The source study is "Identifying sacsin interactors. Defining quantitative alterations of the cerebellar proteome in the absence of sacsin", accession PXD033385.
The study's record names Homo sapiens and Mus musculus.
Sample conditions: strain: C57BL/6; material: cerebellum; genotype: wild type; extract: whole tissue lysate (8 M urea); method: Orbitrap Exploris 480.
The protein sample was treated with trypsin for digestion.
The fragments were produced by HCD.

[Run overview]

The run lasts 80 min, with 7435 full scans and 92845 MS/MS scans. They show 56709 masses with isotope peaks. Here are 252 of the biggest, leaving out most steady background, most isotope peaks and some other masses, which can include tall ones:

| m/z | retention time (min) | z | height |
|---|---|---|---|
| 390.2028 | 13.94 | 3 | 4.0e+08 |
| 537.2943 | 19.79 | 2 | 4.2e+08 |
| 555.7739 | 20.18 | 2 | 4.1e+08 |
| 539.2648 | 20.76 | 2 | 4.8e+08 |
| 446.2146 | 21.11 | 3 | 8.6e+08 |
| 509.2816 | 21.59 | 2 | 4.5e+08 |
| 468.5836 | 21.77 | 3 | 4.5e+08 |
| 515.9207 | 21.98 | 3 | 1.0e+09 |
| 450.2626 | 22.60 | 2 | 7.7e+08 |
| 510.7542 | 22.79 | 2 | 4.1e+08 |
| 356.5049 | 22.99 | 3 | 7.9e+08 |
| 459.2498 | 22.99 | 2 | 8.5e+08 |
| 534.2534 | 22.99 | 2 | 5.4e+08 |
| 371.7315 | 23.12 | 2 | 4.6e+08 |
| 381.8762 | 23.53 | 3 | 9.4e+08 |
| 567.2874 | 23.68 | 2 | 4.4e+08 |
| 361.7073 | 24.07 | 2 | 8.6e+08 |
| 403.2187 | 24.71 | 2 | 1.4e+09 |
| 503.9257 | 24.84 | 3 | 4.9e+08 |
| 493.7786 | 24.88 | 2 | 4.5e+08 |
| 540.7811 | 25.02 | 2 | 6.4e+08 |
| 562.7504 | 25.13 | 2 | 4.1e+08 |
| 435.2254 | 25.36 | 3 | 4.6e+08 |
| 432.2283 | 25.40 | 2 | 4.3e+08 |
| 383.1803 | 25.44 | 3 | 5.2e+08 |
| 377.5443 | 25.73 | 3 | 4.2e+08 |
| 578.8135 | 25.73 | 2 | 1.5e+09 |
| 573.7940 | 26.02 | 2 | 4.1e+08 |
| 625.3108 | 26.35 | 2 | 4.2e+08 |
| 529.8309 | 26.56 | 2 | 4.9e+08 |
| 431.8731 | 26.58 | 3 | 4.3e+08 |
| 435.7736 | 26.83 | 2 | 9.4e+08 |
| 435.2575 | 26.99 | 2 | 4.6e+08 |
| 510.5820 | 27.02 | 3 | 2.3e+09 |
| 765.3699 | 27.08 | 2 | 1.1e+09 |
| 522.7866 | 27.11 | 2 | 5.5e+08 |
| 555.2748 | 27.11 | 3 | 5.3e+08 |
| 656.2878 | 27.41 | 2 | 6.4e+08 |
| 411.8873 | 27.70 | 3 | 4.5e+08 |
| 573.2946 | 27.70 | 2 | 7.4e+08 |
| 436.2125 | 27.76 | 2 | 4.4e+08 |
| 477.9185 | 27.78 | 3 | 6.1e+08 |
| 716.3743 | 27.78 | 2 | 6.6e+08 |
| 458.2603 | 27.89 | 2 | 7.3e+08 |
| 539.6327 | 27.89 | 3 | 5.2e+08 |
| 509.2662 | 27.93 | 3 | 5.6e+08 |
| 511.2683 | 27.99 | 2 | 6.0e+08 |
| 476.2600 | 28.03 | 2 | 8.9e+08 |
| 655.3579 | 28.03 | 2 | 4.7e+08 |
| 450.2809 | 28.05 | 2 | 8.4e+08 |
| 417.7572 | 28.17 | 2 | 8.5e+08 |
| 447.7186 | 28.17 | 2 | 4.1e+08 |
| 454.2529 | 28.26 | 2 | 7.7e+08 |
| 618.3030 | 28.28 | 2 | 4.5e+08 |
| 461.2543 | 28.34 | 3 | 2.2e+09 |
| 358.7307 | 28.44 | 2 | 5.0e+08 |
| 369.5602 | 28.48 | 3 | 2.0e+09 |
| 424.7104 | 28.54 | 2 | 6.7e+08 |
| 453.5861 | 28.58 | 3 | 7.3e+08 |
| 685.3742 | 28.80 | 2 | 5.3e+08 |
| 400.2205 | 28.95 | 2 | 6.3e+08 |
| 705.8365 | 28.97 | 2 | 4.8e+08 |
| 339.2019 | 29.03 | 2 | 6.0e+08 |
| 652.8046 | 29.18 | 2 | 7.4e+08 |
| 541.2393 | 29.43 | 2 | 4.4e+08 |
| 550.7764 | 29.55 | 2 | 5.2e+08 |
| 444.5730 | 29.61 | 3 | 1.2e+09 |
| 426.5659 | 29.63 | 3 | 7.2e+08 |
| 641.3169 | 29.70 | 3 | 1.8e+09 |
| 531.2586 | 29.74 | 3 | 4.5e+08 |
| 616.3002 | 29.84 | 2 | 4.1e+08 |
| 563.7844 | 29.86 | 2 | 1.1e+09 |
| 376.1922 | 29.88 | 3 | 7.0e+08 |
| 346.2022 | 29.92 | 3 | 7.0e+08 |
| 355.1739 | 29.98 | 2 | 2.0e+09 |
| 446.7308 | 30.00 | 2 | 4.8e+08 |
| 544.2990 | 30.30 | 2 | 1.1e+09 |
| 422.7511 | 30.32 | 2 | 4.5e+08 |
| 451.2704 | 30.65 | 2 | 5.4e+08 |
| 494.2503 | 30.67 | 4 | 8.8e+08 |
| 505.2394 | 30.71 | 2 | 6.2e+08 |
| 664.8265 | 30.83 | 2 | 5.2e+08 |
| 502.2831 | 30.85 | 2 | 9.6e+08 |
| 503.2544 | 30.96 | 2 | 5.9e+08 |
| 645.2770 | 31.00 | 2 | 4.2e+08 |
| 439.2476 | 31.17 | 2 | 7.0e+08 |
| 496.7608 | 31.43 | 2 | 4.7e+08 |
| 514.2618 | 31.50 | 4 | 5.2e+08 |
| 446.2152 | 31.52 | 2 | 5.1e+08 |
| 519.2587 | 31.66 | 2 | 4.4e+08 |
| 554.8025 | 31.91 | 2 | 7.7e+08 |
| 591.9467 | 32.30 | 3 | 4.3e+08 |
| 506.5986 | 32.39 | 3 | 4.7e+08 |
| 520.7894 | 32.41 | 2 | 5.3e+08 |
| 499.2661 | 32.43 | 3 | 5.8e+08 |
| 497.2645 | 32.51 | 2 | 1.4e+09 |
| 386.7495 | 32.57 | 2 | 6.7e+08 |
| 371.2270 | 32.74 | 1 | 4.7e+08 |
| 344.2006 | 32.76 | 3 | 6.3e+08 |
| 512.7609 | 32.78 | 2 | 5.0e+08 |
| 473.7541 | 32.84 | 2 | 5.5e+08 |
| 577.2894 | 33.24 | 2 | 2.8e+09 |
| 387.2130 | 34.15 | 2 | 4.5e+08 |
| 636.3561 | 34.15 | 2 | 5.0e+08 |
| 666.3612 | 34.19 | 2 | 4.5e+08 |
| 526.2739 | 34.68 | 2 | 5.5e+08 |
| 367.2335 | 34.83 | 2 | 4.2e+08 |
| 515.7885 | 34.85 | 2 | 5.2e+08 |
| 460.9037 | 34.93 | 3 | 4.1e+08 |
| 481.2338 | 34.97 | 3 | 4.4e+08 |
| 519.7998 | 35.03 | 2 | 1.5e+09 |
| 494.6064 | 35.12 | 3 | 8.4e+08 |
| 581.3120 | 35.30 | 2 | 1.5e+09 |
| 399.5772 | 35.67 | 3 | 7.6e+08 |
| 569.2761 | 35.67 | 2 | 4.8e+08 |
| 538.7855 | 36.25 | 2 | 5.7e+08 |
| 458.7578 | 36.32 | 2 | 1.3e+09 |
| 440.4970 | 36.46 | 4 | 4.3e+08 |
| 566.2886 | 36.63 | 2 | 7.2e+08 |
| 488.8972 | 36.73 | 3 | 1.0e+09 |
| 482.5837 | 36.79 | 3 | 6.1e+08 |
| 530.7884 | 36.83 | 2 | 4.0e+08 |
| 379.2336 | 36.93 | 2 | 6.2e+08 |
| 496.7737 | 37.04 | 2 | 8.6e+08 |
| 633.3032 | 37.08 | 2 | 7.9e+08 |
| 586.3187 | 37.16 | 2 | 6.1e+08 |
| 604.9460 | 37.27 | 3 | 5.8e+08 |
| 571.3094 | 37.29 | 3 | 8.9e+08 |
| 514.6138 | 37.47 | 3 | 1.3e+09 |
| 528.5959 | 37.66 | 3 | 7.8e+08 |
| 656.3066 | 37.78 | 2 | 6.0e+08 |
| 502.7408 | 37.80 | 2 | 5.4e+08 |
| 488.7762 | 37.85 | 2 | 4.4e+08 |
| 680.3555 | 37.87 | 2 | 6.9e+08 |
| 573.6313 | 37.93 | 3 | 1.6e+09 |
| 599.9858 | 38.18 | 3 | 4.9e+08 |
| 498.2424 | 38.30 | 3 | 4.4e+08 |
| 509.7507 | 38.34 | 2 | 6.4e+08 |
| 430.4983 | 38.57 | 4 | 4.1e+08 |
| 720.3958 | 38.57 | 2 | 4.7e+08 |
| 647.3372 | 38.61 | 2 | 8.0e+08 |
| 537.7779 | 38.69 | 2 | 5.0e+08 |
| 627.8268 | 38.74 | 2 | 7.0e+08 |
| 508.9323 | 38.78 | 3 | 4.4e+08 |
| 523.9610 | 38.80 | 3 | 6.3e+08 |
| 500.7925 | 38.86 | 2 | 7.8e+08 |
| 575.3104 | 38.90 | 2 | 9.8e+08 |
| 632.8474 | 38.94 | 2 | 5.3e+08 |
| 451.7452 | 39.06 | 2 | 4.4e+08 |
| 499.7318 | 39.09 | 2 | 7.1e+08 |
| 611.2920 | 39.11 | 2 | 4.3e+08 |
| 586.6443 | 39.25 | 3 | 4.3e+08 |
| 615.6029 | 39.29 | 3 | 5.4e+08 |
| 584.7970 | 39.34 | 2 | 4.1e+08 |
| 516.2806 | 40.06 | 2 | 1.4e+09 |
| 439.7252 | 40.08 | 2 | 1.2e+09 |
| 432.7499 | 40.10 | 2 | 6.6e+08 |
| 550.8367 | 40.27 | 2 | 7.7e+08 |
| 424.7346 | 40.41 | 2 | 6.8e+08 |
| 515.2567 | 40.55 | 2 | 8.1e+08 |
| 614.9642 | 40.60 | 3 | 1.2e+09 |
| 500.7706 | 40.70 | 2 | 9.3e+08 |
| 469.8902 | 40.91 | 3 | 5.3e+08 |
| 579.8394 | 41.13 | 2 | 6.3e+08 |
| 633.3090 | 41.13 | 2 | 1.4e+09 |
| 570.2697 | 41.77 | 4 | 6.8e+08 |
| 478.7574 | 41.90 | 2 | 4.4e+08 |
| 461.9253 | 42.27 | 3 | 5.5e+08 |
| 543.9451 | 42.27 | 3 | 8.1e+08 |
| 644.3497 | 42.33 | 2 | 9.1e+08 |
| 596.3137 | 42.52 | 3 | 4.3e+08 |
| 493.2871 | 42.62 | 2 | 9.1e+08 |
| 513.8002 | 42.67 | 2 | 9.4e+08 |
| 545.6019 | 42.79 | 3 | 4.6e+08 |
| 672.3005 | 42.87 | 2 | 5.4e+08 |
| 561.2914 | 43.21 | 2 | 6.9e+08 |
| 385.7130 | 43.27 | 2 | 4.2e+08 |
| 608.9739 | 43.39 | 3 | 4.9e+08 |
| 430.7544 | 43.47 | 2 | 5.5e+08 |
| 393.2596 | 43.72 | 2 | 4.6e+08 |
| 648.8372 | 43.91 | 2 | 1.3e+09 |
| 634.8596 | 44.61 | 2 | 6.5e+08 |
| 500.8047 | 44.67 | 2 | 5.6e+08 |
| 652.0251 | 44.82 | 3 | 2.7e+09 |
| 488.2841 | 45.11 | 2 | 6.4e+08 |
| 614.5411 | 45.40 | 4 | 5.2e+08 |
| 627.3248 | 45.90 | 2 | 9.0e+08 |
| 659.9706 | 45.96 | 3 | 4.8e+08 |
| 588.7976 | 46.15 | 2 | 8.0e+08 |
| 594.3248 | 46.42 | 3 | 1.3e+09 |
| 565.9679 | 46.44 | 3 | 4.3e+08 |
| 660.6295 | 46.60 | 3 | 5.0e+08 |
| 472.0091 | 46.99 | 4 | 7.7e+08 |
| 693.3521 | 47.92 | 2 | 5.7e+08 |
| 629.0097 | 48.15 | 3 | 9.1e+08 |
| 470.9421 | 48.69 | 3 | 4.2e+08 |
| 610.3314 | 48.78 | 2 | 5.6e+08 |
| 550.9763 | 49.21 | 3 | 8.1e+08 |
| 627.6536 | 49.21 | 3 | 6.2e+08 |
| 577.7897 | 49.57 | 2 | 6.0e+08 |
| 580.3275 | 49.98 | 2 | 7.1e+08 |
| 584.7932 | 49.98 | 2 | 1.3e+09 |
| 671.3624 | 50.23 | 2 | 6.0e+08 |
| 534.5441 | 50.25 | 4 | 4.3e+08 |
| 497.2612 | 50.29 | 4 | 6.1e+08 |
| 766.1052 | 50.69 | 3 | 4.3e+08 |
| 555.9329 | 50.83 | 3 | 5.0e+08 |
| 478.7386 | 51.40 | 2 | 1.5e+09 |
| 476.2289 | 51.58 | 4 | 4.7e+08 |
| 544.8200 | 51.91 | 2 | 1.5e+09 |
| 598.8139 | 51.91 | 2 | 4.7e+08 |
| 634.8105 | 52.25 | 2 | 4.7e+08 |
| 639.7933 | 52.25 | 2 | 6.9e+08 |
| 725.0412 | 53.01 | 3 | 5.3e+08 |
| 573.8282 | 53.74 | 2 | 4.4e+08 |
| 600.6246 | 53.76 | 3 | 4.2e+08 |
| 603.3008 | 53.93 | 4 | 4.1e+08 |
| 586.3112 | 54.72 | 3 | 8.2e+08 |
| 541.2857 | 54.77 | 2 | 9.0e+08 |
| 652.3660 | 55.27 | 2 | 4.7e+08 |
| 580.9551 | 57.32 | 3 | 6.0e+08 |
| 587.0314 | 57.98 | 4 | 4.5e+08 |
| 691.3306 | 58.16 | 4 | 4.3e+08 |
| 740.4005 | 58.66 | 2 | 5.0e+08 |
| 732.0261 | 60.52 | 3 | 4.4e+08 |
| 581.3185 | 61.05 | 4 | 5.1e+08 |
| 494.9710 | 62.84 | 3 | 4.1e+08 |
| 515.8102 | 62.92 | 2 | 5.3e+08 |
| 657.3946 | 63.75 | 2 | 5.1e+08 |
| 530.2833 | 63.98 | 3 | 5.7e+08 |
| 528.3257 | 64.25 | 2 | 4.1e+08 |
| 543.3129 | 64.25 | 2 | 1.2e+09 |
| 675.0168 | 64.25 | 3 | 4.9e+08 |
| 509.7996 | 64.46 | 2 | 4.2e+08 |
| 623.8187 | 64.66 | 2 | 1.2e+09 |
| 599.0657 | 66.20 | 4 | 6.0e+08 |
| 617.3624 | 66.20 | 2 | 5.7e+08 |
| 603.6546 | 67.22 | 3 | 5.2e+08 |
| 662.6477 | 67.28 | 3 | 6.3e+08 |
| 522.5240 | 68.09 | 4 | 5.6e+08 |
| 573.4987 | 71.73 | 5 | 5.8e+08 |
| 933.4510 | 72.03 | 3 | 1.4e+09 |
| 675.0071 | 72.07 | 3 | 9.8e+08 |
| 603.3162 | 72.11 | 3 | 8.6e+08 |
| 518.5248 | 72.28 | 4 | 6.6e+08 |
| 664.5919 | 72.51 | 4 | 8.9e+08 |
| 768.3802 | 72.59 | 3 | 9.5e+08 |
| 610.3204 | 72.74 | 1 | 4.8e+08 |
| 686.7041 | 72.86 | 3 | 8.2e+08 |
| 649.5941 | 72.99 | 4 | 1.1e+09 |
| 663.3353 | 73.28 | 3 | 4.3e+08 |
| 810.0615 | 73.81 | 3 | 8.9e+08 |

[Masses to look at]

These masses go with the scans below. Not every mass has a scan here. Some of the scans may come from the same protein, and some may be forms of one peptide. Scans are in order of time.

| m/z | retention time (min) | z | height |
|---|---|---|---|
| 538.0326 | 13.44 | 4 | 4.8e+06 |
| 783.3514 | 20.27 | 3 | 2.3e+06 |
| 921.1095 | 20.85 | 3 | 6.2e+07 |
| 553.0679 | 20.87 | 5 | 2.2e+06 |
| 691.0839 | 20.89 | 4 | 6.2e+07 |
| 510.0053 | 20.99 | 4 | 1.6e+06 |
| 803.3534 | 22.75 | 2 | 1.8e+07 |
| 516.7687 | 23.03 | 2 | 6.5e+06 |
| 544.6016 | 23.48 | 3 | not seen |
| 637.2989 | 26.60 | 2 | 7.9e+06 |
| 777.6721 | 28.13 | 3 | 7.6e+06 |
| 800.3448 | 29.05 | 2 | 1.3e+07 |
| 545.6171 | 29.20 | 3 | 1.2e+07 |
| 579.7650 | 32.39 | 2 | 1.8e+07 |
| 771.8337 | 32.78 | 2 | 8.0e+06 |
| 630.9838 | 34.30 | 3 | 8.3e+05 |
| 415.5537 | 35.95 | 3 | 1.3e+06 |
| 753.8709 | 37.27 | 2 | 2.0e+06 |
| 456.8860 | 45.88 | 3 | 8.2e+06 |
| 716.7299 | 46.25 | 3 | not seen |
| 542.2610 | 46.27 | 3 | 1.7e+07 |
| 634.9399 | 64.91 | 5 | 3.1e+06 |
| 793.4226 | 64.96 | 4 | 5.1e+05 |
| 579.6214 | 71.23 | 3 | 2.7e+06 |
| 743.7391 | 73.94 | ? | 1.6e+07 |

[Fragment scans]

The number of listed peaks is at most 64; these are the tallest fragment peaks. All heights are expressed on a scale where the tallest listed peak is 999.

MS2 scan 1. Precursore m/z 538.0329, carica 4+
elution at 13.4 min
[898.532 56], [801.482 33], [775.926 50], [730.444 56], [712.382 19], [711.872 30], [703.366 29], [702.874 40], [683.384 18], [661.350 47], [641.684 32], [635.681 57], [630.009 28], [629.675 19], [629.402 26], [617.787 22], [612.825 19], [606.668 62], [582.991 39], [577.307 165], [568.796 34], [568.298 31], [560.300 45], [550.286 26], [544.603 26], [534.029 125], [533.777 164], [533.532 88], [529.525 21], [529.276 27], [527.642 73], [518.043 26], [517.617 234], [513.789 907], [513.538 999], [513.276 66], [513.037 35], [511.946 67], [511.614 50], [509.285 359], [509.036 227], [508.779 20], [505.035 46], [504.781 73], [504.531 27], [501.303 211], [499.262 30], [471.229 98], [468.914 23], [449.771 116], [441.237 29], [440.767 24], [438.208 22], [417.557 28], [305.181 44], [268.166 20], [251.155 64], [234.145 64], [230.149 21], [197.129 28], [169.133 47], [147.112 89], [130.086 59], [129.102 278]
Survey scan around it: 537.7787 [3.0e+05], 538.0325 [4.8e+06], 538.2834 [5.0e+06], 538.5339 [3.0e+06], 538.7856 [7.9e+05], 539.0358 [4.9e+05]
What each peak is: 147.112 y1 +K, 234.145 y2 +S, 305.181 y3 +A, 501.303 y5 +PV, 251.155 y5++, 629.402 y6 +K, 730.444 y7 +T, 801.482 y8 +A, 898.532 y9 +P, 449.771 y9++, 560.300 y15+++, 471.229 b4, 129.102 y1-H2O, 130.086 y1-NH3, 440.767 y9-H2O++, 577.307 b10-H3PO4++, 617.787 b10-NH3++, 661.350 b12-H3PO4++, 711.872 b13-H3PO4++, 775.926 b14-H3PO4++, 513.538 parent-H3PO4++++, 533.532 parent-H2O++++, 533.777 parent-NH3++++, 169.133 internal PV-CO, 197.129 internal PV, 230.149 internal TK, 268.166 internal PVA, 513.789 parent-H3PO4++++ iso1, 534.029 parent-NH3++++ iso1
Top hit: QRADSRES[Phospho]LKPATKPVASK
Probability correct: 55%
Also possible: QRADS[Phospho]RESLKPATKPVASK (prob. 40%)
Source protein: Microtubule-associated protein 1B (Map1b, P14873)

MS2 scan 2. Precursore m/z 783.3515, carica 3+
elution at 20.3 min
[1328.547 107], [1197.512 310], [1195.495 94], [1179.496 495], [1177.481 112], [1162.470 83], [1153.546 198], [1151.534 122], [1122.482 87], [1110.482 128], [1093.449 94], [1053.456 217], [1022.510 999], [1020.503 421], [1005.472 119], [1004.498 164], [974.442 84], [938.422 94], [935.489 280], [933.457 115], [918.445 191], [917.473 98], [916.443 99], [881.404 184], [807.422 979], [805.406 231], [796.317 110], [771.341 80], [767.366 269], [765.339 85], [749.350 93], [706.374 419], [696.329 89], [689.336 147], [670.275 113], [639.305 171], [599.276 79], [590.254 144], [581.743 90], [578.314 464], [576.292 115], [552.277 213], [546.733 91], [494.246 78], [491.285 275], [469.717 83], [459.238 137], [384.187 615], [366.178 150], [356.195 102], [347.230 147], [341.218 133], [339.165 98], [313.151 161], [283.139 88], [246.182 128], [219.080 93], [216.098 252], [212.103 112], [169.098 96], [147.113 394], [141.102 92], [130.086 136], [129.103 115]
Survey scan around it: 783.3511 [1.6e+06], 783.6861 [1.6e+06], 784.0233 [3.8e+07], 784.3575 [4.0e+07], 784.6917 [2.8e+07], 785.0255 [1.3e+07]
What each peak is: none
Top hit: no peptide assigned

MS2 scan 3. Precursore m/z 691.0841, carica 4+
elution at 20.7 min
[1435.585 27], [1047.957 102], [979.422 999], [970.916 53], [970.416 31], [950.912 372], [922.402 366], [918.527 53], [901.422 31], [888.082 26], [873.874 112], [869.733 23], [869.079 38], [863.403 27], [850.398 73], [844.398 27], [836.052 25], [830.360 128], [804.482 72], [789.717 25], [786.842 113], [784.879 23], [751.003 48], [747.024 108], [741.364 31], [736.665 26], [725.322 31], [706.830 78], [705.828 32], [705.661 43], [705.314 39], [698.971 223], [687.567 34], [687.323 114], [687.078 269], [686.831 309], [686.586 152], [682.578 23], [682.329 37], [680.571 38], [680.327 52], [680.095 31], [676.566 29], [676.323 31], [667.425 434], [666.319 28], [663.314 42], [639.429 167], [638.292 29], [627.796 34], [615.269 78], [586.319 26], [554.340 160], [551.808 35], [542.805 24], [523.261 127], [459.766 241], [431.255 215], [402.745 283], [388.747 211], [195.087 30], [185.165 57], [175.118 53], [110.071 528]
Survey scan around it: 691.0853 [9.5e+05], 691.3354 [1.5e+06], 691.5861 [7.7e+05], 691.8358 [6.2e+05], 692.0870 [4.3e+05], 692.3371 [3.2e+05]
What each peak is: 175.118 y1 +R, 523.261 y4 +QYG, 638.292 y5 +D, 725.322 y6 +S, 627.796 y11++, 663.314 y12++ +A, 706.830 y13++ +S, 786.842 y14++ +C[Carbamidomethyl], 830.360 y15++ +S, 873.874 y16++ +S, 922.402 y17++ +P, 615.269 y17+++, 950.912 y18++ +G, 979.422 y19++ +G, 1047.957 y20++ +H, 698.971 y20+++, 736.665 y21+++ +L, 836.052 y24+++ +LGQ, 869.079 y25+++ +V, 554.340 b5, 667.425 b6 +L, 804.482 b7 +H, 402.745 b7++, 431.255 b8++ +G, 918.527 b9 +G, 459.766 b9++, 551.808 b11++ +PS, 747.024 b22+++, 789.717 b23+++ +Q, 863.403 y7-H2O, 970.416 y19-H2O++, 970.916 y19-NH3++, 542.805 b11-H2O++, 586.319 b12-H2O++, 639.429 a6, 686.586 parent-H2O++++, 686.831 parent-NH3++++, 195.087 internal HG, 110.071 H immonium, 687.078 parent-NH3++++ iso1, 687.323 parent-NH3++++ iso2
Top hit: RVLGQLHGGPSSC[Carbamidomethyl]SATGTNRSDQYGR
Probability correct: 99%
Source protein: Protease 1 (P15636, Achromobacter lyticus), a common contaminant

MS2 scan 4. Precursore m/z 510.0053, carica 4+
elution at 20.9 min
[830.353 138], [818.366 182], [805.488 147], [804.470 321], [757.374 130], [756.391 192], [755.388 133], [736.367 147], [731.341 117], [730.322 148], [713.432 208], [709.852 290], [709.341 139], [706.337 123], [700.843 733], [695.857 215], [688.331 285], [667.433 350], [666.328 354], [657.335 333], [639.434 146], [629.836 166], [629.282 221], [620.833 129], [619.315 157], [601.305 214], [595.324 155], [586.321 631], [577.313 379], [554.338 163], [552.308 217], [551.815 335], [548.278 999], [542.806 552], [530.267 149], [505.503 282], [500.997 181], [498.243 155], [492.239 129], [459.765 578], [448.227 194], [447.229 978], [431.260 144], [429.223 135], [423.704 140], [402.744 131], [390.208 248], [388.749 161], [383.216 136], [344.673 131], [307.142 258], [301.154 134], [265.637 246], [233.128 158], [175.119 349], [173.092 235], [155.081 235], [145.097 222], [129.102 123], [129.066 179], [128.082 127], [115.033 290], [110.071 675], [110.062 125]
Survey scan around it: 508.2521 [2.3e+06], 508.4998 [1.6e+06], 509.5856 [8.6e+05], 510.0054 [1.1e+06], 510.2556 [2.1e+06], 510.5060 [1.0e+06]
What each peak is: 175.119 y1 +R, 390.208 y3 +TN, 447.229 y4 +G, 548.278 y5 +T, 619.315 y6 +A, 706.337 y7 +S, 554.338 b5, 667.433 b6 +L, 804.470 b7 +H, 402.744 b7++, 431.260 b8++ +G, 459.765 b9++ +G, 542.806 b11++ +PS[Dehydrated], 586.321 b12++ +S, 666.328 b13++ +C[Carbamidomethyl], 709.852 b14++ +S, 429.223 y4-H2O, 530.267 y5-H2O, 265.637 y5-H2O++, 601.305 y6-H2O, 301.154 y6-H2O++, 688.331 y7-H2O, 344.673 y7-H2O++, 577.313 b12-H2O++, 657.335 b13-H2O++, 700.843 b14-H2O++, 736.367 b15-H2O++, 505.503 parent-H2O++++, 145.097 internal AT-CO, 155.081 internal GP, 173.092 internal AT, 110.071 H immonium
Top hit: RVLGQLHGGPS[Dehydrated]SC[Carbamidomethyl]SATGTNR
Probability correct: 40%
Also possible: RVLGQLHGGPSSC[Carbamidomethyl]S[Dehydrated]ATGTNR (prob. 25%); RVLGQLHGGPSS[Dehydrated]C[Carbamidomethyl]SATGTNR (prob. 20%)
Source protein: Protease 1 (P15636, Achromobacter lyticus), a common contaminant

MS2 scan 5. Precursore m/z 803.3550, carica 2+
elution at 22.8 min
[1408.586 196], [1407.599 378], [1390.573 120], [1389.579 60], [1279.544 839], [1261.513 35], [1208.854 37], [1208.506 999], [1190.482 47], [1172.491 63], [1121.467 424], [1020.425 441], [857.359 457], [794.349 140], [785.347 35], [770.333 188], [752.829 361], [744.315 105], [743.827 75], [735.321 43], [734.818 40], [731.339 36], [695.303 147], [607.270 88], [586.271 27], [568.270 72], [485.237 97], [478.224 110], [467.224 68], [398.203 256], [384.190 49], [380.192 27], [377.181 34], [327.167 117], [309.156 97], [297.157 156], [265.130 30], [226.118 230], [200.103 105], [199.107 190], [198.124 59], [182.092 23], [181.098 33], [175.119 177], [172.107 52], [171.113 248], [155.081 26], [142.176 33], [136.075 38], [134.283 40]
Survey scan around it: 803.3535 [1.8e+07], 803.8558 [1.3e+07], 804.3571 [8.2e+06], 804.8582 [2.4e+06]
What each peak is: 175.119 y1 +R, 377.181 y3 +SD, 478.224 y4 +T, 607.270 y5 +E, 770.333 y6 +Y, 857.359 y7 +S, 1020.425 y8 +Y, 1121.467 y9 +T, 1208.506 y10 +S, 1279.544 y11 +A, 1407.599 y12 +Q, 752.829 y13++ +P, 199.107 b2 +TP, 327.167 b3 +Q, 398.203 b4 +A, 485.237 b5 +S, 1190.482 y10-H2O, 1389.579 y12-H2O, 1390.573 y12-NH3, 695.303 y12-H2O++, 743.827 y13-H2O++, 744.315 y13-NH3++, 181.098 b2-H2O, 309.156 b3-H2O, 380.192 b4-H2O, 467.224 b5-H2O, 568.270 b6-H2O, 731.339 b7-H2O, 171.113 a2, 794.349 parent-H2O++, 172.107 internal QA-CO, 198.124 internal PQ-CO, 200.103 internal QA, 226.118 internal PQ, 297.157 internal PQA, 384.190 internal PQAS, 136.075 Y immonium
Top hit: TPQASTYSYETSDR
Probability correct: 99%
Source protein: Microtubule-associated protein 1B (Map1b, P14873)

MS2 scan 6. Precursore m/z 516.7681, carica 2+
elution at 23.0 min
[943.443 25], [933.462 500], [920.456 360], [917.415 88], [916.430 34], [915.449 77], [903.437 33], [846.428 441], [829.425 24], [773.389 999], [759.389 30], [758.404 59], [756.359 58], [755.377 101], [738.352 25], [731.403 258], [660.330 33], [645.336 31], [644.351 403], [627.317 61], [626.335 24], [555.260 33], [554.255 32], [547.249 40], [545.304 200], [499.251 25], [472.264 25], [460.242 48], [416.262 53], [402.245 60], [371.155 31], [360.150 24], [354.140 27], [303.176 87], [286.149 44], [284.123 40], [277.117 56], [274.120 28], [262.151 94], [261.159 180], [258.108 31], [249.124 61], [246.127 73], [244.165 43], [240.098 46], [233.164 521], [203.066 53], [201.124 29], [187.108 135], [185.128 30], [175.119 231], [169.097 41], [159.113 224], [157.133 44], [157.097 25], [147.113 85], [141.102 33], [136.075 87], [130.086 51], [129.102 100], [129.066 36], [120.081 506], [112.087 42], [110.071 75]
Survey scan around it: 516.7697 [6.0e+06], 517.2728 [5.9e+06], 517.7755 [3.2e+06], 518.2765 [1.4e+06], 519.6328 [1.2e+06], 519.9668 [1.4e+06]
What each peak is: 175.119 y1 +R, 416.262 y3 +QL, 545.304 y4 +E, 731.403 y6 +SV, 846.428 y7 +D, 933.462 y8 +S, 187.108 b2 +VS, 915.449 y8-H2O, 916.430 y8-NH3, 169.097 b2-H2O, 284.123 b3-H2O, 371.155 b4-H2O, 159.113 a2, 112.087 R-NH3 immonium
Top hit: VSDSVEQLR
Probability correct: 95%
Also possible: VSDSVELQR (prob. 5%)
Source protein: Mitochondrial import receptor subunit TOM34 (Tomm34, Q9CYG7)

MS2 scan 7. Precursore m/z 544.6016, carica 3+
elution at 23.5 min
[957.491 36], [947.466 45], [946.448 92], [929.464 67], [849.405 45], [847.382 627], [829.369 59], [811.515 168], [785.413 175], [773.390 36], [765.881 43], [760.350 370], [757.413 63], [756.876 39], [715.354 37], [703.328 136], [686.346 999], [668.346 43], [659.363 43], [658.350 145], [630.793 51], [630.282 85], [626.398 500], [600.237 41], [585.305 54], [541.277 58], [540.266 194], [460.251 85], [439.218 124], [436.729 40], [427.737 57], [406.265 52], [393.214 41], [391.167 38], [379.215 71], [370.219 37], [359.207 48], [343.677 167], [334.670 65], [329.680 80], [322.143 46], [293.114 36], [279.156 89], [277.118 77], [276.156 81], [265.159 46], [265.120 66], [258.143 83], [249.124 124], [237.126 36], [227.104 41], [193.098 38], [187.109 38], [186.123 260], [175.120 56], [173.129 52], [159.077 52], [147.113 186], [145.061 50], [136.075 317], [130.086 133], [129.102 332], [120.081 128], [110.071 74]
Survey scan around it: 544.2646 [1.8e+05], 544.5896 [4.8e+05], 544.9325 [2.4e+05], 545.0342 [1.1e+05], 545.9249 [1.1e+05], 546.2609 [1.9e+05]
What each peak is: 147.113 y1 +K, 276.156 y2 +E, 439.218 y3 +Y, 540.266 y4 +T, 703.328 y5 +Y, 760.350 y6 +G, 847.382 y7 +S, 946.448 y8 +V, 715.354 y12++, 765.881 y13++ +T, 359.207 b3 +TTR, 460.251 b4 +T, 279.156 b5++ +P, 686.346 b6 +E, 343.677 b6++, 785.413 b7 +V, 393.214 b7++, 436.729 b8++ +S, 929.464 b9 +G, 129.102 y1-H2O, 130.086 y1-NH3, 258.143 y2-H2O, 829.369 y7-H2O, 756.876 y13-H2O++, 334.670 b6-H2O++, 658.350 a6, 145.061 internal SG, 187.109 internal VS, 227.104 internal PE, 237.126 internal YT-CO, 265.120 internal YT, 293.114 internal YE, 136.075 Y immonium
Top hit: TTRTPEVSGYTYEK
Probability correct: 99%
Source protein: Microtubule-associated protein 1B (Map1b, P14873)

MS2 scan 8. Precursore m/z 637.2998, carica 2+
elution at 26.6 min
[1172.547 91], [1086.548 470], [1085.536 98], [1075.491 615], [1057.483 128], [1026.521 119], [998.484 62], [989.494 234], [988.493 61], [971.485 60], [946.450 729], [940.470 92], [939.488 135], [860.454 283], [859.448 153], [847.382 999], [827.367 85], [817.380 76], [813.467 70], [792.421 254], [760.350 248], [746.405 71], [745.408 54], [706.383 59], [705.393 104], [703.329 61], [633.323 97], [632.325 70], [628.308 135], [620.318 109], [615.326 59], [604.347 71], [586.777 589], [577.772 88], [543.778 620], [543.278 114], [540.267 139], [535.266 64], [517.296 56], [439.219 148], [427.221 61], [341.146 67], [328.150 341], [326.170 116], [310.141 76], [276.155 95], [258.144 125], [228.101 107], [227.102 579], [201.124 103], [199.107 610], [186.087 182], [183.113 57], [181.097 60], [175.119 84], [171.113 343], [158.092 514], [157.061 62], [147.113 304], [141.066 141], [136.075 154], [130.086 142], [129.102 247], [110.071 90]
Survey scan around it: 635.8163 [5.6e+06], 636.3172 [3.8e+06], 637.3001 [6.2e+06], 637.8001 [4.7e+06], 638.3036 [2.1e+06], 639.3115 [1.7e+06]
Relative to scan 7, the neutral mass is about 358.20 Da lighter. The peaks in common include that scan's y1, y2, y3, y4, y5, y6, y7 and y8. Moved by the same mass, divided by the ion's charge: that scan's b6 to 328.150 (b3 here), b7 to 427.221 (b4 here), y13++ to 586.777 (y10++ here).
What each peak is: 147.113 y1 +K, 276.155 y2 +E, 439.219 y3 +Y, 540.267 y4 +T, 703.329 y5 +Y, 760.350 y6 +G, 847.382 y7 +S, 946.450 y8 +V, 1075.491 y9 +E, 1172.547 y10 +P, 586.777 y10++, 199.107 b2 +TP, 328.150 b3 +E, 427.221 b4 +V, 129.102 y1-H2O, 130.086 y1-NH3, 258.144 y2-H2O, 1057.483 y9-H2O, 577.772 y10-H2O++, 181.097 b2-H2O, 310.141 b3-H2O, 171.113 a2, 227.102 internal PE, 326.170 internal PEV, 136.075 Y immonium
Top hit: TPEVSGYTYEK
Probability correct: 99%
Source protein: Microtubule-associated protein 1B (Map1b, P14873)

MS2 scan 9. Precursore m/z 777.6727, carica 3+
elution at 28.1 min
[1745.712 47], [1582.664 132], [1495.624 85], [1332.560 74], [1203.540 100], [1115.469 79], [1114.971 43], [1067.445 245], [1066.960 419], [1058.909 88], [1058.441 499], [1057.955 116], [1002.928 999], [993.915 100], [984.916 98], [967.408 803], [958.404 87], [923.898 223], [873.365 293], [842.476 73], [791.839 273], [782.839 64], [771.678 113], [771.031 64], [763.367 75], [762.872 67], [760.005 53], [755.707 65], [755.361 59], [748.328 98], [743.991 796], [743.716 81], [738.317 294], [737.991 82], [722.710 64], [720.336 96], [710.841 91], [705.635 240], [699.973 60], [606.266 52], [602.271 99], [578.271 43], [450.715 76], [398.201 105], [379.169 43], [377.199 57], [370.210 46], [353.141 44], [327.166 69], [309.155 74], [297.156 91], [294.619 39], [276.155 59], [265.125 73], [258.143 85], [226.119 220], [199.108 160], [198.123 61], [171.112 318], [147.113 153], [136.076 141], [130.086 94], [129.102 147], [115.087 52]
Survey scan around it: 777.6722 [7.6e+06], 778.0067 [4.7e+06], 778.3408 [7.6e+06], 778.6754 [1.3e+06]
Compared with scan 5, the neutral mass is about 725.30 Da heavier. The peaks in common include scan 5's b2, b3 and b4. Moved by the same mass: that scan's y4 to 1203.540 (y10 here), y5 to 1332.560 (y11 here), y6 to 1495.624 (y12 here), y7 to 1582.664 (y13 here), y8 to 1745.712 (y14 here).
What each peak is: 147.113 y1 +K, 276.155 y2 +E, 377.199 y3 +T, 450.715 y7++, 1203.540 y10 +TSD, 602.271 y10++, 1332.560 y11 +E, 1495.624 y12 +Y, 748.328 y12++, 1582.664 y13 +S, 791.839 y13++, 1745.712 y14 +Y, 873.365 y14++, 923.898 y15++ +T, 967.408 y16++ +S, 1002.928 y17++ +A, 1066.960 y18++ +Q, 1115.469 y19++ +P, 743.991 y19+++, 199.108 b2 +TP, 327.166 b3 +Q, 398.201 b4 +A, 129.102 y1-H2O, 130.086 y1-NH3, 258.143 y2-H2O, 782.839 y13-H2O++, 958.404 y16-H2O++, 993.915 y17-H2O++, 1057.955 y18-H2O++, 1058.441 y18-NH3++, 309.155 b3-H2O, 171.112 a2, 370.210 a4, 771.678 parent-H2O+++, 198.123 internal PQ-CO, 226.119 internal PQ, 297.156 internal PQA, 136.076 Y immonium
Top hit: TPQASTYSYETSDRCYTTEK
Probability correct: 99%
Source protein: Microtubule-associated protein 1B (Map1b, P14873)

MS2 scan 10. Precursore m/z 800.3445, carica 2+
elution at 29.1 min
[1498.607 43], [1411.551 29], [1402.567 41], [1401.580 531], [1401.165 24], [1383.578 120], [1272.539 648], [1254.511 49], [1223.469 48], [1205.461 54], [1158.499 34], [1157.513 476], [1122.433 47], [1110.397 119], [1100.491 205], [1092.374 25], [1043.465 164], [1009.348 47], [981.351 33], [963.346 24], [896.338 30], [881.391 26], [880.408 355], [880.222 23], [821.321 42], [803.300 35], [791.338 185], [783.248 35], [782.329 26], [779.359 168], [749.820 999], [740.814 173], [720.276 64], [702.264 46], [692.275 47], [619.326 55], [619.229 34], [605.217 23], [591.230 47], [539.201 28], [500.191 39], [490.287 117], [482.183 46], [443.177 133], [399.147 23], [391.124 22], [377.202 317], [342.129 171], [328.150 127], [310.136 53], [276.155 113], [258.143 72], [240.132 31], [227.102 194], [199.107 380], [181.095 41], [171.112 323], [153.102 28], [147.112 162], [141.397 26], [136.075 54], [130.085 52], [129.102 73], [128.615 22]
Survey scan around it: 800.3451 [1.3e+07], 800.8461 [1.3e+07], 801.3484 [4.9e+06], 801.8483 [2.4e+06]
What each peak is: 147.112 y1 +K, 276.155 y2 +E, 377.202 y3 +T, 490.287 y4 +I, 619.326 y5 +E, 779.359 y6 +C[Carbamidomethyl], 880.408 y7 +T, 1043.465 y8 +Y, 1100.491 y9 +G, 1157.513 y10 +G, 1272.539 y11 +D, 1401.580 y12 +E, 749.820 y13++ +P, 199.107 b2 +TP, 328.150 b3 +E, 443.177 b4 +D, 500.191 b5 +G, 720.276 b7 +GY, 821.321 b8 +T, 981.351 b9 +C[Carbamidomethyl], 1110.397 b10 +E, 129.102 y1-H2O, 130.085 y1-NH3, 258.143 y2-H2O, 1383.578 y12-H2O, 740.814 y13-H2O++, 181.095 b2-H2O, 310.136 b3-H2O, 482.183 b5-H2O, 539.201 b6-H2O, 702.264 b7-H2O, 963.346 b9-H2O, 1205.461 b11-H2O, 171.112 a2, 791.338 parent-H2O++, 227.102 internal PE, 342.129 internal PED, 391.124 internal TC[Carbamidomethyl]E, 399.147 internal PEDG, 136.075 Y immonium
Top hit: TPEDGGYTC[Carbamidomethyl]EITEK
Probability correct: 99%
Source protein: Microtubule-associated protein 1B (Map1b, P14873)

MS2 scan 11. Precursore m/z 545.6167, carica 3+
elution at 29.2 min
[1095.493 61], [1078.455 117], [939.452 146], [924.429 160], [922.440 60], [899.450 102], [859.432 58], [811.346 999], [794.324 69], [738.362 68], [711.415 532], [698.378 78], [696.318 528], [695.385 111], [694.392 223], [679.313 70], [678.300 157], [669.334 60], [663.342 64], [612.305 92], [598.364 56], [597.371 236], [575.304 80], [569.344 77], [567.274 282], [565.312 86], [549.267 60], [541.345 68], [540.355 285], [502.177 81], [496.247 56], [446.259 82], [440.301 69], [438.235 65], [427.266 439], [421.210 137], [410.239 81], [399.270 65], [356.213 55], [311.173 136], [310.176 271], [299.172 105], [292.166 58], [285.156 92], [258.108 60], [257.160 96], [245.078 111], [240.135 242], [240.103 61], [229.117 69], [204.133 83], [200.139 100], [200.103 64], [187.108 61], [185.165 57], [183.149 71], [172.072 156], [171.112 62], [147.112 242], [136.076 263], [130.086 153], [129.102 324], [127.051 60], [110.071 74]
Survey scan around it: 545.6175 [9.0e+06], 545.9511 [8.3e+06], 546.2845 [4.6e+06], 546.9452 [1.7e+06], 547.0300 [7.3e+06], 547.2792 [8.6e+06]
What each peak is: 147.112 y1 +K, 310.176 y2 +Y, 438.235 y3 +Q, 567.274 y4 +E, 696.318 y5 +E, 811.346 y6 +D, 924.429 y7 +L, 1095.493 y9 +GN, 257.160 b2 +KQ, 427.266 b4 +AV, 540.355 b5 +I, 597.371 b6 +G, 711.415 b7 +N, 356.213 b7++, 663.342 b12++, 129.102 y1-H2O, 130.086 y1-NH3, 292.166 y2-H2O, 421.210 y3-NH3, 549.267 y4-H2O, 794.324 y6-NH3, 240.135 b2-NH3, 311.173 b3-NH3, 410.239 b4-NH3, 694.392 b7-NH3, 399.270 a4, 171.112 internal AV, 172.072 internal GN, 200.103 internal QA, 229.117 internal LD, 245.078 internal DE, 258.108 internal EQ, 285.156 internal IGN, 299.172 internal QAV, 502.177 internal DEEQ, 136.076 Y immonium
Top hit: KQAVIGNLDEEQYK
Probability correct: 99%
Source protein: Uncharacterized protein KIAA0513 (Kiaa0513, Q8R0A7)

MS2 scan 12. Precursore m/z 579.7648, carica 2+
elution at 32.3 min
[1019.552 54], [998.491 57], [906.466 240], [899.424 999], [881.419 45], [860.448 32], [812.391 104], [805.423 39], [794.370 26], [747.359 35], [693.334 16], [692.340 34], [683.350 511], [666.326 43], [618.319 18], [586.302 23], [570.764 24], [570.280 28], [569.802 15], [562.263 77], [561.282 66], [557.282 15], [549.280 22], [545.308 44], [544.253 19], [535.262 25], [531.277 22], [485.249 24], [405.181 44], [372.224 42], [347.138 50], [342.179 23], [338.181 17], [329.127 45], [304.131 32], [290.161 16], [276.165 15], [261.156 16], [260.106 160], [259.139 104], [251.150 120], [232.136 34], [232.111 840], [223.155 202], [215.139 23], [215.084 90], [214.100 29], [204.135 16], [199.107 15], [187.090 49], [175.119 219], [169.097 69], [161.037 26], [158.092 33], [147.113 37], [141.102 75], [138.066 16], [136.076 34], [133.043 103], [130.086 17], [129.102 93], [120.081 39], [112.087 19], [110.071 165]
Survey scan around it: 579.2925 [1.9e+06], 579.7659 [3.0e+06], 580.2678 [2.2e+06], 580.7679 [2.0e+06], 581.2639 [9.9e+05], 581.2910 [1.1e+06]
What each peak is: 175.119 y1 +R, 338.181 y2 +Y, 485.249 y3 +F, 586.302 y4 +T, 683.350 y5 +P, 342.179 y5++, 812.391 y6 +E, 899.424 y7 +S, 998.491 y8 +V, 260.106 b2 +C[Carbamidomethyl]V, 347.138 b3 +S, 158.092 y1-NH3, 666.326 y5-NH3, 881.419 y7-H2O, 329.127 b3-H2O, 133.043 a1, 232.111 a2, 570.764 parent-H2O++, 199.107 internal PT, 112.087 R-NH3 immonium, 120.081 F immonium, 136.076 Y immonium
Top hit: C[Carbamidomethyl]VSEPTFYR
Probability correct: 99%
Source protein: Uncharacterized protein KIAA0513 (Kiaa0513, Q8R0A7)

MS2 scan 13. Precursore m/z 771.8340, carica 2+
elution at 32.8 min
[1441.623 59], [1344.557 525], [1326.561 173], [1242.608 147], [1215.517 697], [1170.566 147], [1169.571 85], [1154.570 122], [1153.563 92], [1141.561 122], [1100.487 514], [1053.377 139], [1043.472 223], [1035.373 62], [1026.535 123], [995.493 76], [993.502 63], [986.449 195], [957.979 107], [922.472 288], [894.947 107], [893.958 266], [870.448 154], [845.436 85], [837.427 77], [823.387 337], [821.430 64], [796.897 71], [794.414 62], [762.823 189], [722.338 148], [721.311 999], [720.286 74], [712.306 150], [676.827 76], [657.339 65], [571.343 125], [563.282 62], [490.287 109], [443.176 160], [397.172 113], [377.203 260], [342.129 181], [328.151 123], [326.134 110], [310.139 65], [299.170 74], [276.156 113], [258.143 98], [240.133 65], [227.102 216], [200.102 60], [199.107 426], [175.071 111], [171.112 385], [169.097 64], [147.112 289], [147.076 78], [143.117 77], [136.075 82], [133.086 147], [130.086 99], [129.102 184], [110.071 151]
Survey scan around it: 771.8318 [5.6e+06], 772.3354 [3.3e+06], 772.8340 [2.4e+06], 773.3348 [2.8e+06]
Against scan 10, this peptide measures about 57.02 Da lighter. Recurring here: scan 10's b2, b3, b4, b7, y1, y2, y3 and y4. Shifted by that mass: scan 10's b10 to 1053.377, y6 to 722.338, y7 to 823.387, y8 to 986.449, y9 to 1043.472.
What each peak is: 147.112 y1 +K, 276.156 y2 +E, 377.203 y3 +T, 490.287 y4 +I, 722.338 y6 +CE, 823.387 y7 +T, 986.449 y8 +Y, 1043.472 y9 +G, 1100.487 y10 +G, 1215.517 y11 +D, 1344.557 y12 +E, 1441.623 y13 +P, 721.311 y13++, 199.107 b2 +TP, 328.151 b3 +E, 443.176 b4 +D, 720.286 b7 +GGY, 1053.377 b10 +TCE, 129.102 y1-H2O, 130.086 y1-NH3, 258.143 y2-H2O, 1326.561 y12-H2O, 712.306 y13-H2O++, 310.139 b3-H2O, 1035.373 b10-H2O, 171.112 a2, 762.823 parent-H2O++, 227.102 internal PE, 342.129 internal PED, 136.075 Y immonium
Top hit: TPEDGGYTCEITEK
Probability correct: 99%
Source protein: Microtubule-associated protein 1B (Map1b, P14873)

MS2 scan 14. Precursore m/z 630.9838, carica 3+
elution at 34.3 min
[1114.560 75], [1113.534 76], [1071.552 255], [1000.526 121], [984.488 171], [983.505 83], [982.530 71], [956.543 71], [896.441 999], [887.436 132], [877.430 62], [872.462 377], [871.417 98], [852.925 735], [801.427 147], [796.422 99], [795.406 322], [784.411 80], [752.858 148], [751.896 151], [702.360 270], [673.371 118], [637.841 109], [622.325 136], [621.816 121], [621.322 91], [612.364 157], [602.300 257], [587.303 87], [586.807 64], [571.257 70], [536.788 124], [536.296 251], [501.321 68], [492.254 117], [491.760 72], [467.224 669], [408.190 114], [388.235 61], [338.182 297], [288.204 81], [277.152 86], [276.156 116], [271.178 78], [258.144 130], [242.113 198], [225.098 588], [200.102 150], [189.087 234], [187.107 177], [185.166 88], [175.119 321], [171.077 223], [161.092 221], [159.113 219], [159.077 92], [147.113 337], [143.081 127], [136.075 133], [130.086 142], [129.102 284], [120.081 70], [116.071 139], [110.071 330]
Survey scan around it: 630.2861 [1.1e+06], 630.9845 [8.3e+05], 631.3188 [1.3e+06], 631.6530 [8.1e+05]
What each peak is: 175.119 y1 +R, 877.430 y8, 637.841 y11++ +QLR, 702.360 y12++ +E, 751.896 y13++ +V, 795.406 y14++ +S, 852.925 y15++ +D, 896.441 y16++ +S, 187.107 b2 +VS, 887.436 y16-H2O++, 159.113 a2, 200.102 internal AAG, 120.081 F immonium
Top hit: VSDSVEQLRAAGNQNFR
Probability correct: 99%
Source protein: Mitochondrial import receptor subunit TOM34 (Tomm34, Q9CYG7)

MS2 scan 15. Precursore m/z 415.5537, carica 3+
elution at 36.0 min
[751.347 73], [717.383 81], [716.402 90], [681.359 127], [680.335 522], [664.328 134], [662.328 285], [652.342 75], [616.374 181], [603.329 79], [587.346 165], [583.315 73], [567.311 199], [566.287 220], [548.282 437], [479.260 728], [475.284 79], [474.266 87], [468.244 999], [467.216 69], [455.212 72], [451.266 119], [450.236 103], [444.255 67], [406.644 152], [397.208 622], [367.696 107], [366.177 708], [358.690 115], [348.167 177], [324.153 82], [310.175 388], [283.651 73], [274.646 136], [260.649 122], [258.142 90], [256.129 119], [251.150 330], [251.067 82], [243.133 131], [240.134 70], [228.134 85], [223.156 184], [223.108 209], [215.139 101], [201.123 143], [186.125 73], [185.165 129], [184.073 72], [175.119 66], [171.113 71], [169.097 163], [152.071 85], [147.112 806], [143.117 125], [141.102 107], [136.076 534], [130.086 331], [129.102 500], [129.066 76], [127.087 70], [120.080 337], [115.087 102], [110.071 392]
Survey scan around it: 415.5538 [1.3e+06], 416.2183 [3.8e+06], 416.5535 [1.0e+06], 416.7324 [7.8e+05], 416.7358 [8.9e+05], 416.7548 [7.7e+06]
What each peak is: none
Top hit: unidentified

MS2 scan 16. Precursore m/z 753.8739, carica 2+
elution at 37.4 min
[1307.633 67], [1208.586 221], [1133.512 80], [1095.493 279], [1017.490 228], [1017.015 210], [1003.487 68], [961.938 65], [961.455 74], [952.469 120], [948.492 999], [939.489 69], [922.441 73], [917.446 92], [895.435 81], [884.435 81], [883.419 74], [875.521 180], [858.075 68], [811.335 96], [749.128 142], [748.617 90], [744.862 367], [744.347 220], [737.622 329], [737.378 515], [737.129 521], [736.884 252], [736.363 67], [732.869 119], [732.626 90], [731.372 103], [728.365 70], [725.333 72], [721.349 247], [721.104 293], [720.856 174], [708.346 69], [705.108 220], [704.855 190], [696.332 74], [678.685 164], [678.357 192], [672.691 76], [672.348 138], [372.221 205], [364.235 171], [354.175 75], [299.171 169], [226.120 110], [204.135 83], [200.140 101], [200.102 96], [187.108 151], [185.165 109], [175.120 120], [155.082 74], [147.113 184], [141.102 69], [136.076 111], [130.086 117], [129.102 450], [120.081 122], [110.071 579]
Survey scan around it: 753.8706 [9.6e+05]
Relative to scan 11, the neutral mass is about 128.10 Da lighter. The peaks in common include that scan's y1, y5, y6 and y9. Shifted by that mass: scan 11's b4 to 299.171 (b3 here).
What each peak is: 147.113 y1 +K, 696.332 y5, 811.335 y6 +D, 1095.493 y9 +GNL, 1208.586 y10 +I, 1307.633 y11 +V, 200.102 b2 +QA, 299.171 b3 +V, 129.102 y1-H2O, 130.086 y1-NH3, 744.862 parent-H2O++, 136.076 Y immonium
Top hit: QAVIGNLDEEQYK
Probability correct: 99%
Source protein: Uncharacterized protein KIAA0513 (Kiaa0513, Q8R0A7)

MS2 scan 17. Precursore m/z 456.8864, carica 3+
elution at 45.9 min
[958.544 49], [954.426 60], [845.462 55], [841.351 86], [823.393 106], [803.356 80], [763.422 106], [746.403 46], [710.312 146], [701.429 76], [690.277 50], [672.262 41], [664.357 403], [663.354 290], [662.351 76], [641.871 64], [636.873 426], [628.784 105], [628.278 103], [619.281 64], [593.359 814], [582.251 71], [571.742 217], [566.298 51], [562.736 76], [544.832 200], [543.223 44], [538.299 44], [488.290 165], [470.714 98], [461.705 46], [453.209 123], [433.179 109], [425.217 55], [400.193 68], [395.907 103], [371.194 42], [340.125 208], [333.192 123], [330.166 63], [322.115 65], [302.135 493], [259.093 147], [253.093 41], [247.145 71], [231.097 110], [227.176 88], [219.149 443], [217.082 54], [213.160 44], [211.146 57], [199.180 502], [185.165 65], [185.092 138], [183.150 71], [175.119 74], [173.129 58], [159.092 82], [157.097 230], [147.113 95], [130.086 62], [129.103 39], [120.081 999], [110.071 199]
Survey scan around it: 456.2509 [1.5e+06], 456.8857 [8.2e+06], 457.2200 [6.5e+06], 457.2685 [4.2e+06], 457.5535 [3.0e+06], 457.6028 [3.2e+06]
What each peak is: 231.097 y2 +T[Dehydrated]E, 302.135 y3 +A, 433.179 y4 +M, 690.277 y6 +EQ, 803.356 y7 +I, 470.714 y8++ +H, 571.742 y10++ +SD, 628.278 y11++ +L, 227.176 b2 +LL, 566.298 b5 +SDH, 543.223 y5-H2O, 672.262 y6-H2O, 461.705 y8-H2O++, 562.736 y10-H2O++, 619.281 y11-H2O++, 199.180 a2, 538.299 a5, 322.115 internal SDH-H2O, 340.125 internal SDH, 371.194 internal IEQ, 453.209 internal LSDH, 110.071 H immonium, 628.784 y11++ iso1
Top hit: LLSDHIEQMAT[Dehydrated]E
Probability correct: 60%
Also possible: LLSDHIEQMATE[Dehydrated] (prob. 25%)
Source protein: Uncharacterized protein KIAA0513 (Kiaa0513, Q8R0A7)

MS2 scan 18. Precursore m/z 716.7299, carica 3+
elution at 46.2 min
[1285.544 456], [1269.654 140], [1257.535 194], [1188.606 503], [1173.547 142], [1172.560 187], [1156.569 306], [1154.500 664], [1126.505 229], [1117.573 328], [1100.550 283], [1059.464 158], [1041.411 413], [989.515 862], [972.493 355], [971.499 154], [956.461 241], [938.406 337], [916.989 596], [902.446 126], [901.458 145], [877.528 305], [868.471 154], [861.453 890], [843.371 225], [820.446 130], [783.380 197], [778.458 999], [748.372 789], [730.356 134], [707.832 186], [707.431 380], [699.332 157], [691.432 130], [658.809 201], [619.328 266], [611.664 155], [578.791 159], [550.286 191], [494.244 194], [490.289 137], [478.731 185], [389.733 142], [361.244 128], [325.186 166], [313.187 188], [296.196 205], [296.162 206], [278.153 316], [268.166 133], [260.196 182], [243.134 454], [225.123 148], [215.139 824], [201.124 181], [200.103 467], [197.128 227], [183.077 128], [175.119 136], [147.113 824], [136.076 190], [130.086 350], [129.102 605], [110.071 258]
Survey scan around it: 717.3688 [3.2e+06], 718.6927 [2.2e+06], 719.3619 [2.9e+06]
What each peak is: 147.113 y1 +K, 707.431 y6, 778.458 y7 +A, 389.733 y7++, 877.528 y8 +V, 868.471 y17++, 916.989 y18++ +P, 611.664 y18+++, 201.124 b2 +LS, 1156.569 b12, 578.791 b12++, 1269.654 b13 +L, 129.102 y1-H2O, 130.086 y1-NH3, 296.196 b3-H2O, 200.103 internal AGA, 313.187 internal AGAL, 110.071 H immonium, 136.076 Y immonium
Top hit: LSLPPHEGPGGNLVAGALYRK picked at isotope +2
Probability correct: 90%
Source protein: Dynactin subunit 1 (Dctn1, O08788)

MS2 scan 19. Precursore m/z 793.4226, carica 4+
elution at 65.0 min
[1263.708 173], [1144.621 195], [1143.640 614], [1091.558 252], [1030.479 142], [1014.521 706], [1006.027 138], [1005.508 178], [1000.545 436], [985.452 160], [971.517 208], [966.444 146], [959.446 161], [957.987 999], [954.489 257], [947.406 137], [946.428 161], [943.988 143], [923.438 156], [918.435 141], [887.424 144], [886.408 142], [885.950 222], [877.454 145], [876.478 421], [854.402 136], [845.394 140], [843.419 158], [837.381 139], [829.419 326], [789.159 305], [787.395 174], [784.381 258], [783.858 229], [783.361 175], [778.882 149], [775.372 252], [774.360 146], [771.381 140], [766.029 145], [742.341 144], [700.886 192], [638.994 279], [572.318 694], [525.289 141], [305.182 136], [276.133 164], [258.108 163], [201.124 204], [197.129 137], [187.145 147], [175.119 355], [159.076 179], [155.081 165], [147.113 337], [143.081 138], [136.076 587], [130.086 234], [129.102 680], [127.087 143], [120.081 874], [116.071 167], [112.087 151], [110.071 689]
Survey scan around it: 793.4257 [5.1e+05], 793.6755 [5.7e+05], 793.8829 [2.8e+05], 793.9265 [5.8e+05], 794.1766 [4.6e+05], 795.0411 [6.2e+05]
What each peak is: 147.113 y1 +K, 876.478 y7, 1143.640 y10 +PGI, 572.318 y10++, 829.419 y15++, 885.950 y16++ +I, 954.489 y17++ +H, 525.289 b9++, 1263.708 b11 +LT, 700.886 b12++ +H, 957.987 b17++, 638.994 b17+++, 1014.521 b18++ +L, 1091.558 b20++ +PG, 129.102 y1-H2O, 130.086 y1-NH3, 877.454 y16-NH3++, 1005.508 b18-H2O++, 1006.027 b18-NH3++, 789.159 parent-NH3++++, 127.087 internal PG-CO, 155.081 internal PG, 201.124 internal SI, 110.071 H immonium, 112.087 R-NH3 immonium
Top hit: HLDRVDSILLTHIGDDNLPGINSMLQRK
Probability correct: 90%
Source protein: Microtubule-associated protein 1B (Map1b, P14873)

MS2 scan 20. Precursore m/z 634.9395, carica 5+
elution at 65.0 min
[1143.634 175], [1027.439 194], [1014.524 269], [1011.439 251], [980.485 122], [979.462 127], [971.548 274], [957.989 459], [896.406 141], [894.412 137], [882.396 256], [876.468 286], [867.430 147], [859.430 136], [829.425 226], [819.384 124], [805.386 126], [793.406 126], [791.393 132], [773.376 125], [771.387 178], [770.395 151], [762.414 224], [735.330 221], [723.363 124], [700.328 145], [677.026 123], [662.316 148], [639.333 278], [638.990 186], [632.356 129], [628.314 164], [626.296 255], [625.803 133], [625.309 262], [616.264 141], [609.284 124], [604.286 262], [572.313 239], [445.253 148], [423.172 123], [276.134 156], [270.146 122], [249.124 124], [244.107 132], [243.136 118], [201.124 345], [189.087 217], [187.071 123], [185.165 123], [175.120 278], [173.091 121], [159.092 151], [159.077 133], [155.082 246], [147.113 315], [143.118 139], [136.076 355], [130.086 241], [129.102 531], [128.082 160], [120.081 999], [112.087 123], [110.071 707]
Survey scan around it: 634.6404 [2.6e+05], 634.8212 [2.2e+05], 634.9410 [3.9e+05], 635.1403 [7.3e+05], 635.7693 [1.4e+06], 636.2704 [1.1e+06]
Same neutral mass as scan 19, in a different charge state and at about the same time. Shared peaks include that scan's b17++, b17+++, b18++, y1, y7, y10, y10++ and y15++.
What each peak is: 147.113 y1 +K, 762.414 y6, 876.468 y7 +N, 1143.634 y10 +PGI, 572.313 y10++, 829.425 y15++, 632.356 b11++, 957.989 b17++, 638.990 b17+++, 1014.524 b18++ +L, 129.102 y1-H2O, 130.086 y1-NH3, 859.430 y7-NH3, 971.548 y8-H2O, 805.386 b7-H2O, 110.071 H immonium, 112.087 R-NH3 immonium
Top hit: HLDRVDSILLTHIGDDNLPGINSMLQRK
Probability correct: 90%
Source protein: Microtubule-associated protein 1B (Map1b, P14873)

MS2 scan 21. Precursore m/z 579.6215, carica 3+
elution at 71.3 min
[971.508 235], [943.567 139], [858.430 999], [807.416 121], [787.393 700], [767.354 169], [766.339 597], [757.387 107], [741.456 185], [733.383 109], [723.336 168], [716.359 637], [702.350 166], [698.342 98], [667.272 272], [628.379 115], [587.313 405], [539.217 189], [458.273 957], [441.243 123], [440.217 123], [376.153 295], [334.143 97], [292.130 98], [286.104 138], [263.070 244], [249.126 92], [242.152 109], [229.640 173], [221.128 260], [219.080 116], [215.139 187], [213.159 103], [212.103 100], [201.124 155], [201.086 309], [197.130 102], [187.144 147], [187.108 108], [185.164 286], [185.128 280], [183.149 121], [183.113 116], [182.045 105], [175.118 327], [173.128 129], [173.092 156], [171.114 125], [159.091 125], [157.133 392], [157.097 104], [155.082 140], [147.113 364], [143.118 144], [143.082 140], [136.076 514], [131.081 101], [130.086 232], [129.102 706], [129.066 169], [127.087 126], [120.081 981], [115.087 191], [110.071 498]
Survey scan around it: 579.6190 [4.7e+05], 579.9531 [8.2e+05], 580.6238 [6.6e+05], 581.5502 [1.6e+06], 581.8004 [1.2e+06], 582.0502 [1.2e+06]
What each peak is: 175.118 y1 +R, 458.273 y4 +PSV, 229.640 y4++, 587.313 y5 +E, 716.359 y6 +E, 787.393 y7 +A, 858.430 y8 +A, 971.508 y9 +L, 263.070 b2 +DM[Oxidation], 376.153 b3 +L, 539.217 b4 +Y, 667.272 b5 +Q, 766.339 b6 +V, 441.243 y4-NH3, 221.128 y4-NH3++, 698.342 y6-H2O, 115.087 internal AA-CO, 143.082 internal AA, 157.133 internal LA-CO, 173.092 internal AE-CO, 185.128 internal LA, 185.164 internal VL-CO, 187.108 internal SV, 201.086 internal AE, 213.159 internal VL, 292.130 internal YQ, 136.076 Y immonium
Top hit: DM[Oxidation]LYQVLAAEEPSVR
Probability correct: 99%
Source protein: Sepiapterin reductase (Spr, Q64105)

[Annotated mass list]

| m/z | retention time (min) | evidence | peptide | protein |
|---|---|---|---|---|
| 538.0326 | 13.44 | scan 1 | QRADSRES[Phospho]LKPATKPVASK (site uncertain) | Map1b |
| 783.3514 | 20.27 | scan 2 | not assigned | - |
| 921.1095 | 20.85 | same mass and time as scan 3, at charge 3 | RVLGQLHGGPSSC[Carbamidomethyl]SATGTNRSDQYGR | Protease 1 (P15636) of Achromobacter lyticus, a contaminant |
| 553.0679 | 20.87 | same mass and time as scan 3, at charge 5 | RVLGQLHGGPSSC[Carbamidomethyl]SATGTNRSDQYGR | Protease 1 (P15636) of Achromobacter lyticus, a contaminant |
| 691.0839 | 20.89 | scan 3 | RVLGQLHGGPSSC[Carbamidomethyl]SATGTNRSDQYGR | Protease 1 (P15636) of Achromobacter lyticus, a contaminant |
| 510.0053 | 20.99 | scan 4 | RVLGQLHGGPS[Dehydrated]SC[Carbamidomethyl]SATGTNR (site uncertain) | Protease 1 (P15636) of Achromobacter lyticus, a contaminant |
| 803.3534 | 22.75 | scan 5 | TPQASTYSYETSDR | Map1b |
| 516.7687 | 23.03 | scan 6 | VSDSVEQLR | Tomm34 |
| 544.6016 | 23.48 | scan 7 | TTRTPEVSGYTYEK | Map1b |
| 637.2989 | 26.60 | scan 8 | TPEVSGYTYEK | Map1b |
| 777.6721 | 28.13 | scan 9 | TPQASTYSYETSDRCYTTEK | Map1b |
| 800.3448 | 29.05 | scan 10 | TPEDGGYTC[Carbamidomethyl]EITEK | Map1b |
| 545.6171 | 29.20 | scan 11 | KQAVIGNLDEEQYK | Kiaa0513 |
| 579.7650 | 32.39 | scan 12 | C[Carbamidomethyl]VSEPTFYR | Kiaa0513 |
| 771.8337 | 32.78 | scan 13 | TPEDGGYTCEITEK | Map1b |
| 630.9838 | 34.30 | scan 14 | VSDSVEQLRAAGNQNFR | Tomm34 |
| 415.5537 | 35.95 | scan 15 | not assigned | - |
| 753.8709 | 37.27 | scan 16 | QAVIGNLDEEQYK | Kiaa0513 |
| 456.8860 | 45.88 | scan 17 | LLSDHIEQMAT[Dehydrated]E (site uncertain) | Kiaa0513 |
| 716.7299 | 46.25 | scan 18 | LSLPPHEGPGGNLVAGALYRK picked at isotope +2 | Dctn1 |
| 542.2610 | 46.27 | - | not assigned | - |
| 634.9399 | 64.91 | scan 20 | HLDRVDSILLTHIGDDNLPGINSMLQRK | Map1b |
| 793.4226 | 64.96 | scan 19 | HLDRVDSILLTHIGDDNLPGINSMLQRK | Map1b |
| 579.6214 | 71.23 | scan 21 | DM[Oxidation]LYQVLAAEEPSVR | Spr |
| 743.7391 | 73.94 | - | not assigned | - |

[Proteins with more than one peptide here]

- Scans 1, 5, 7, 8, 9, 10, 13, 19 and 20: 7 peptides of Microtubule-associated protein 1B (Map1b, P14873). These scans cover residues 300-327, 537-555, 1928-1941, 1959-1972 and 2047-2066 of its 2464 residues.
- Scans 3 and 4: 2 peptides of Protease 1 (P15636, Achromobacter lyticus), a common contaminant. These scans cover residues 409-434 of its 653 residues.
- Scans 6 and 14: 2 peptides of Mitochondrial import receptor subunit TOM34 (Tomm34, Q9CYG7). These scans cover residues 5-21 of its 309 residues.
- Scans 11, 12, 16 and 17: 4 peptides of Uncharacterized protein KIAA0513 (Kiaa0513, Q8R0A7). These scans cover residues 149-157 and 382-407 of its 407 residues.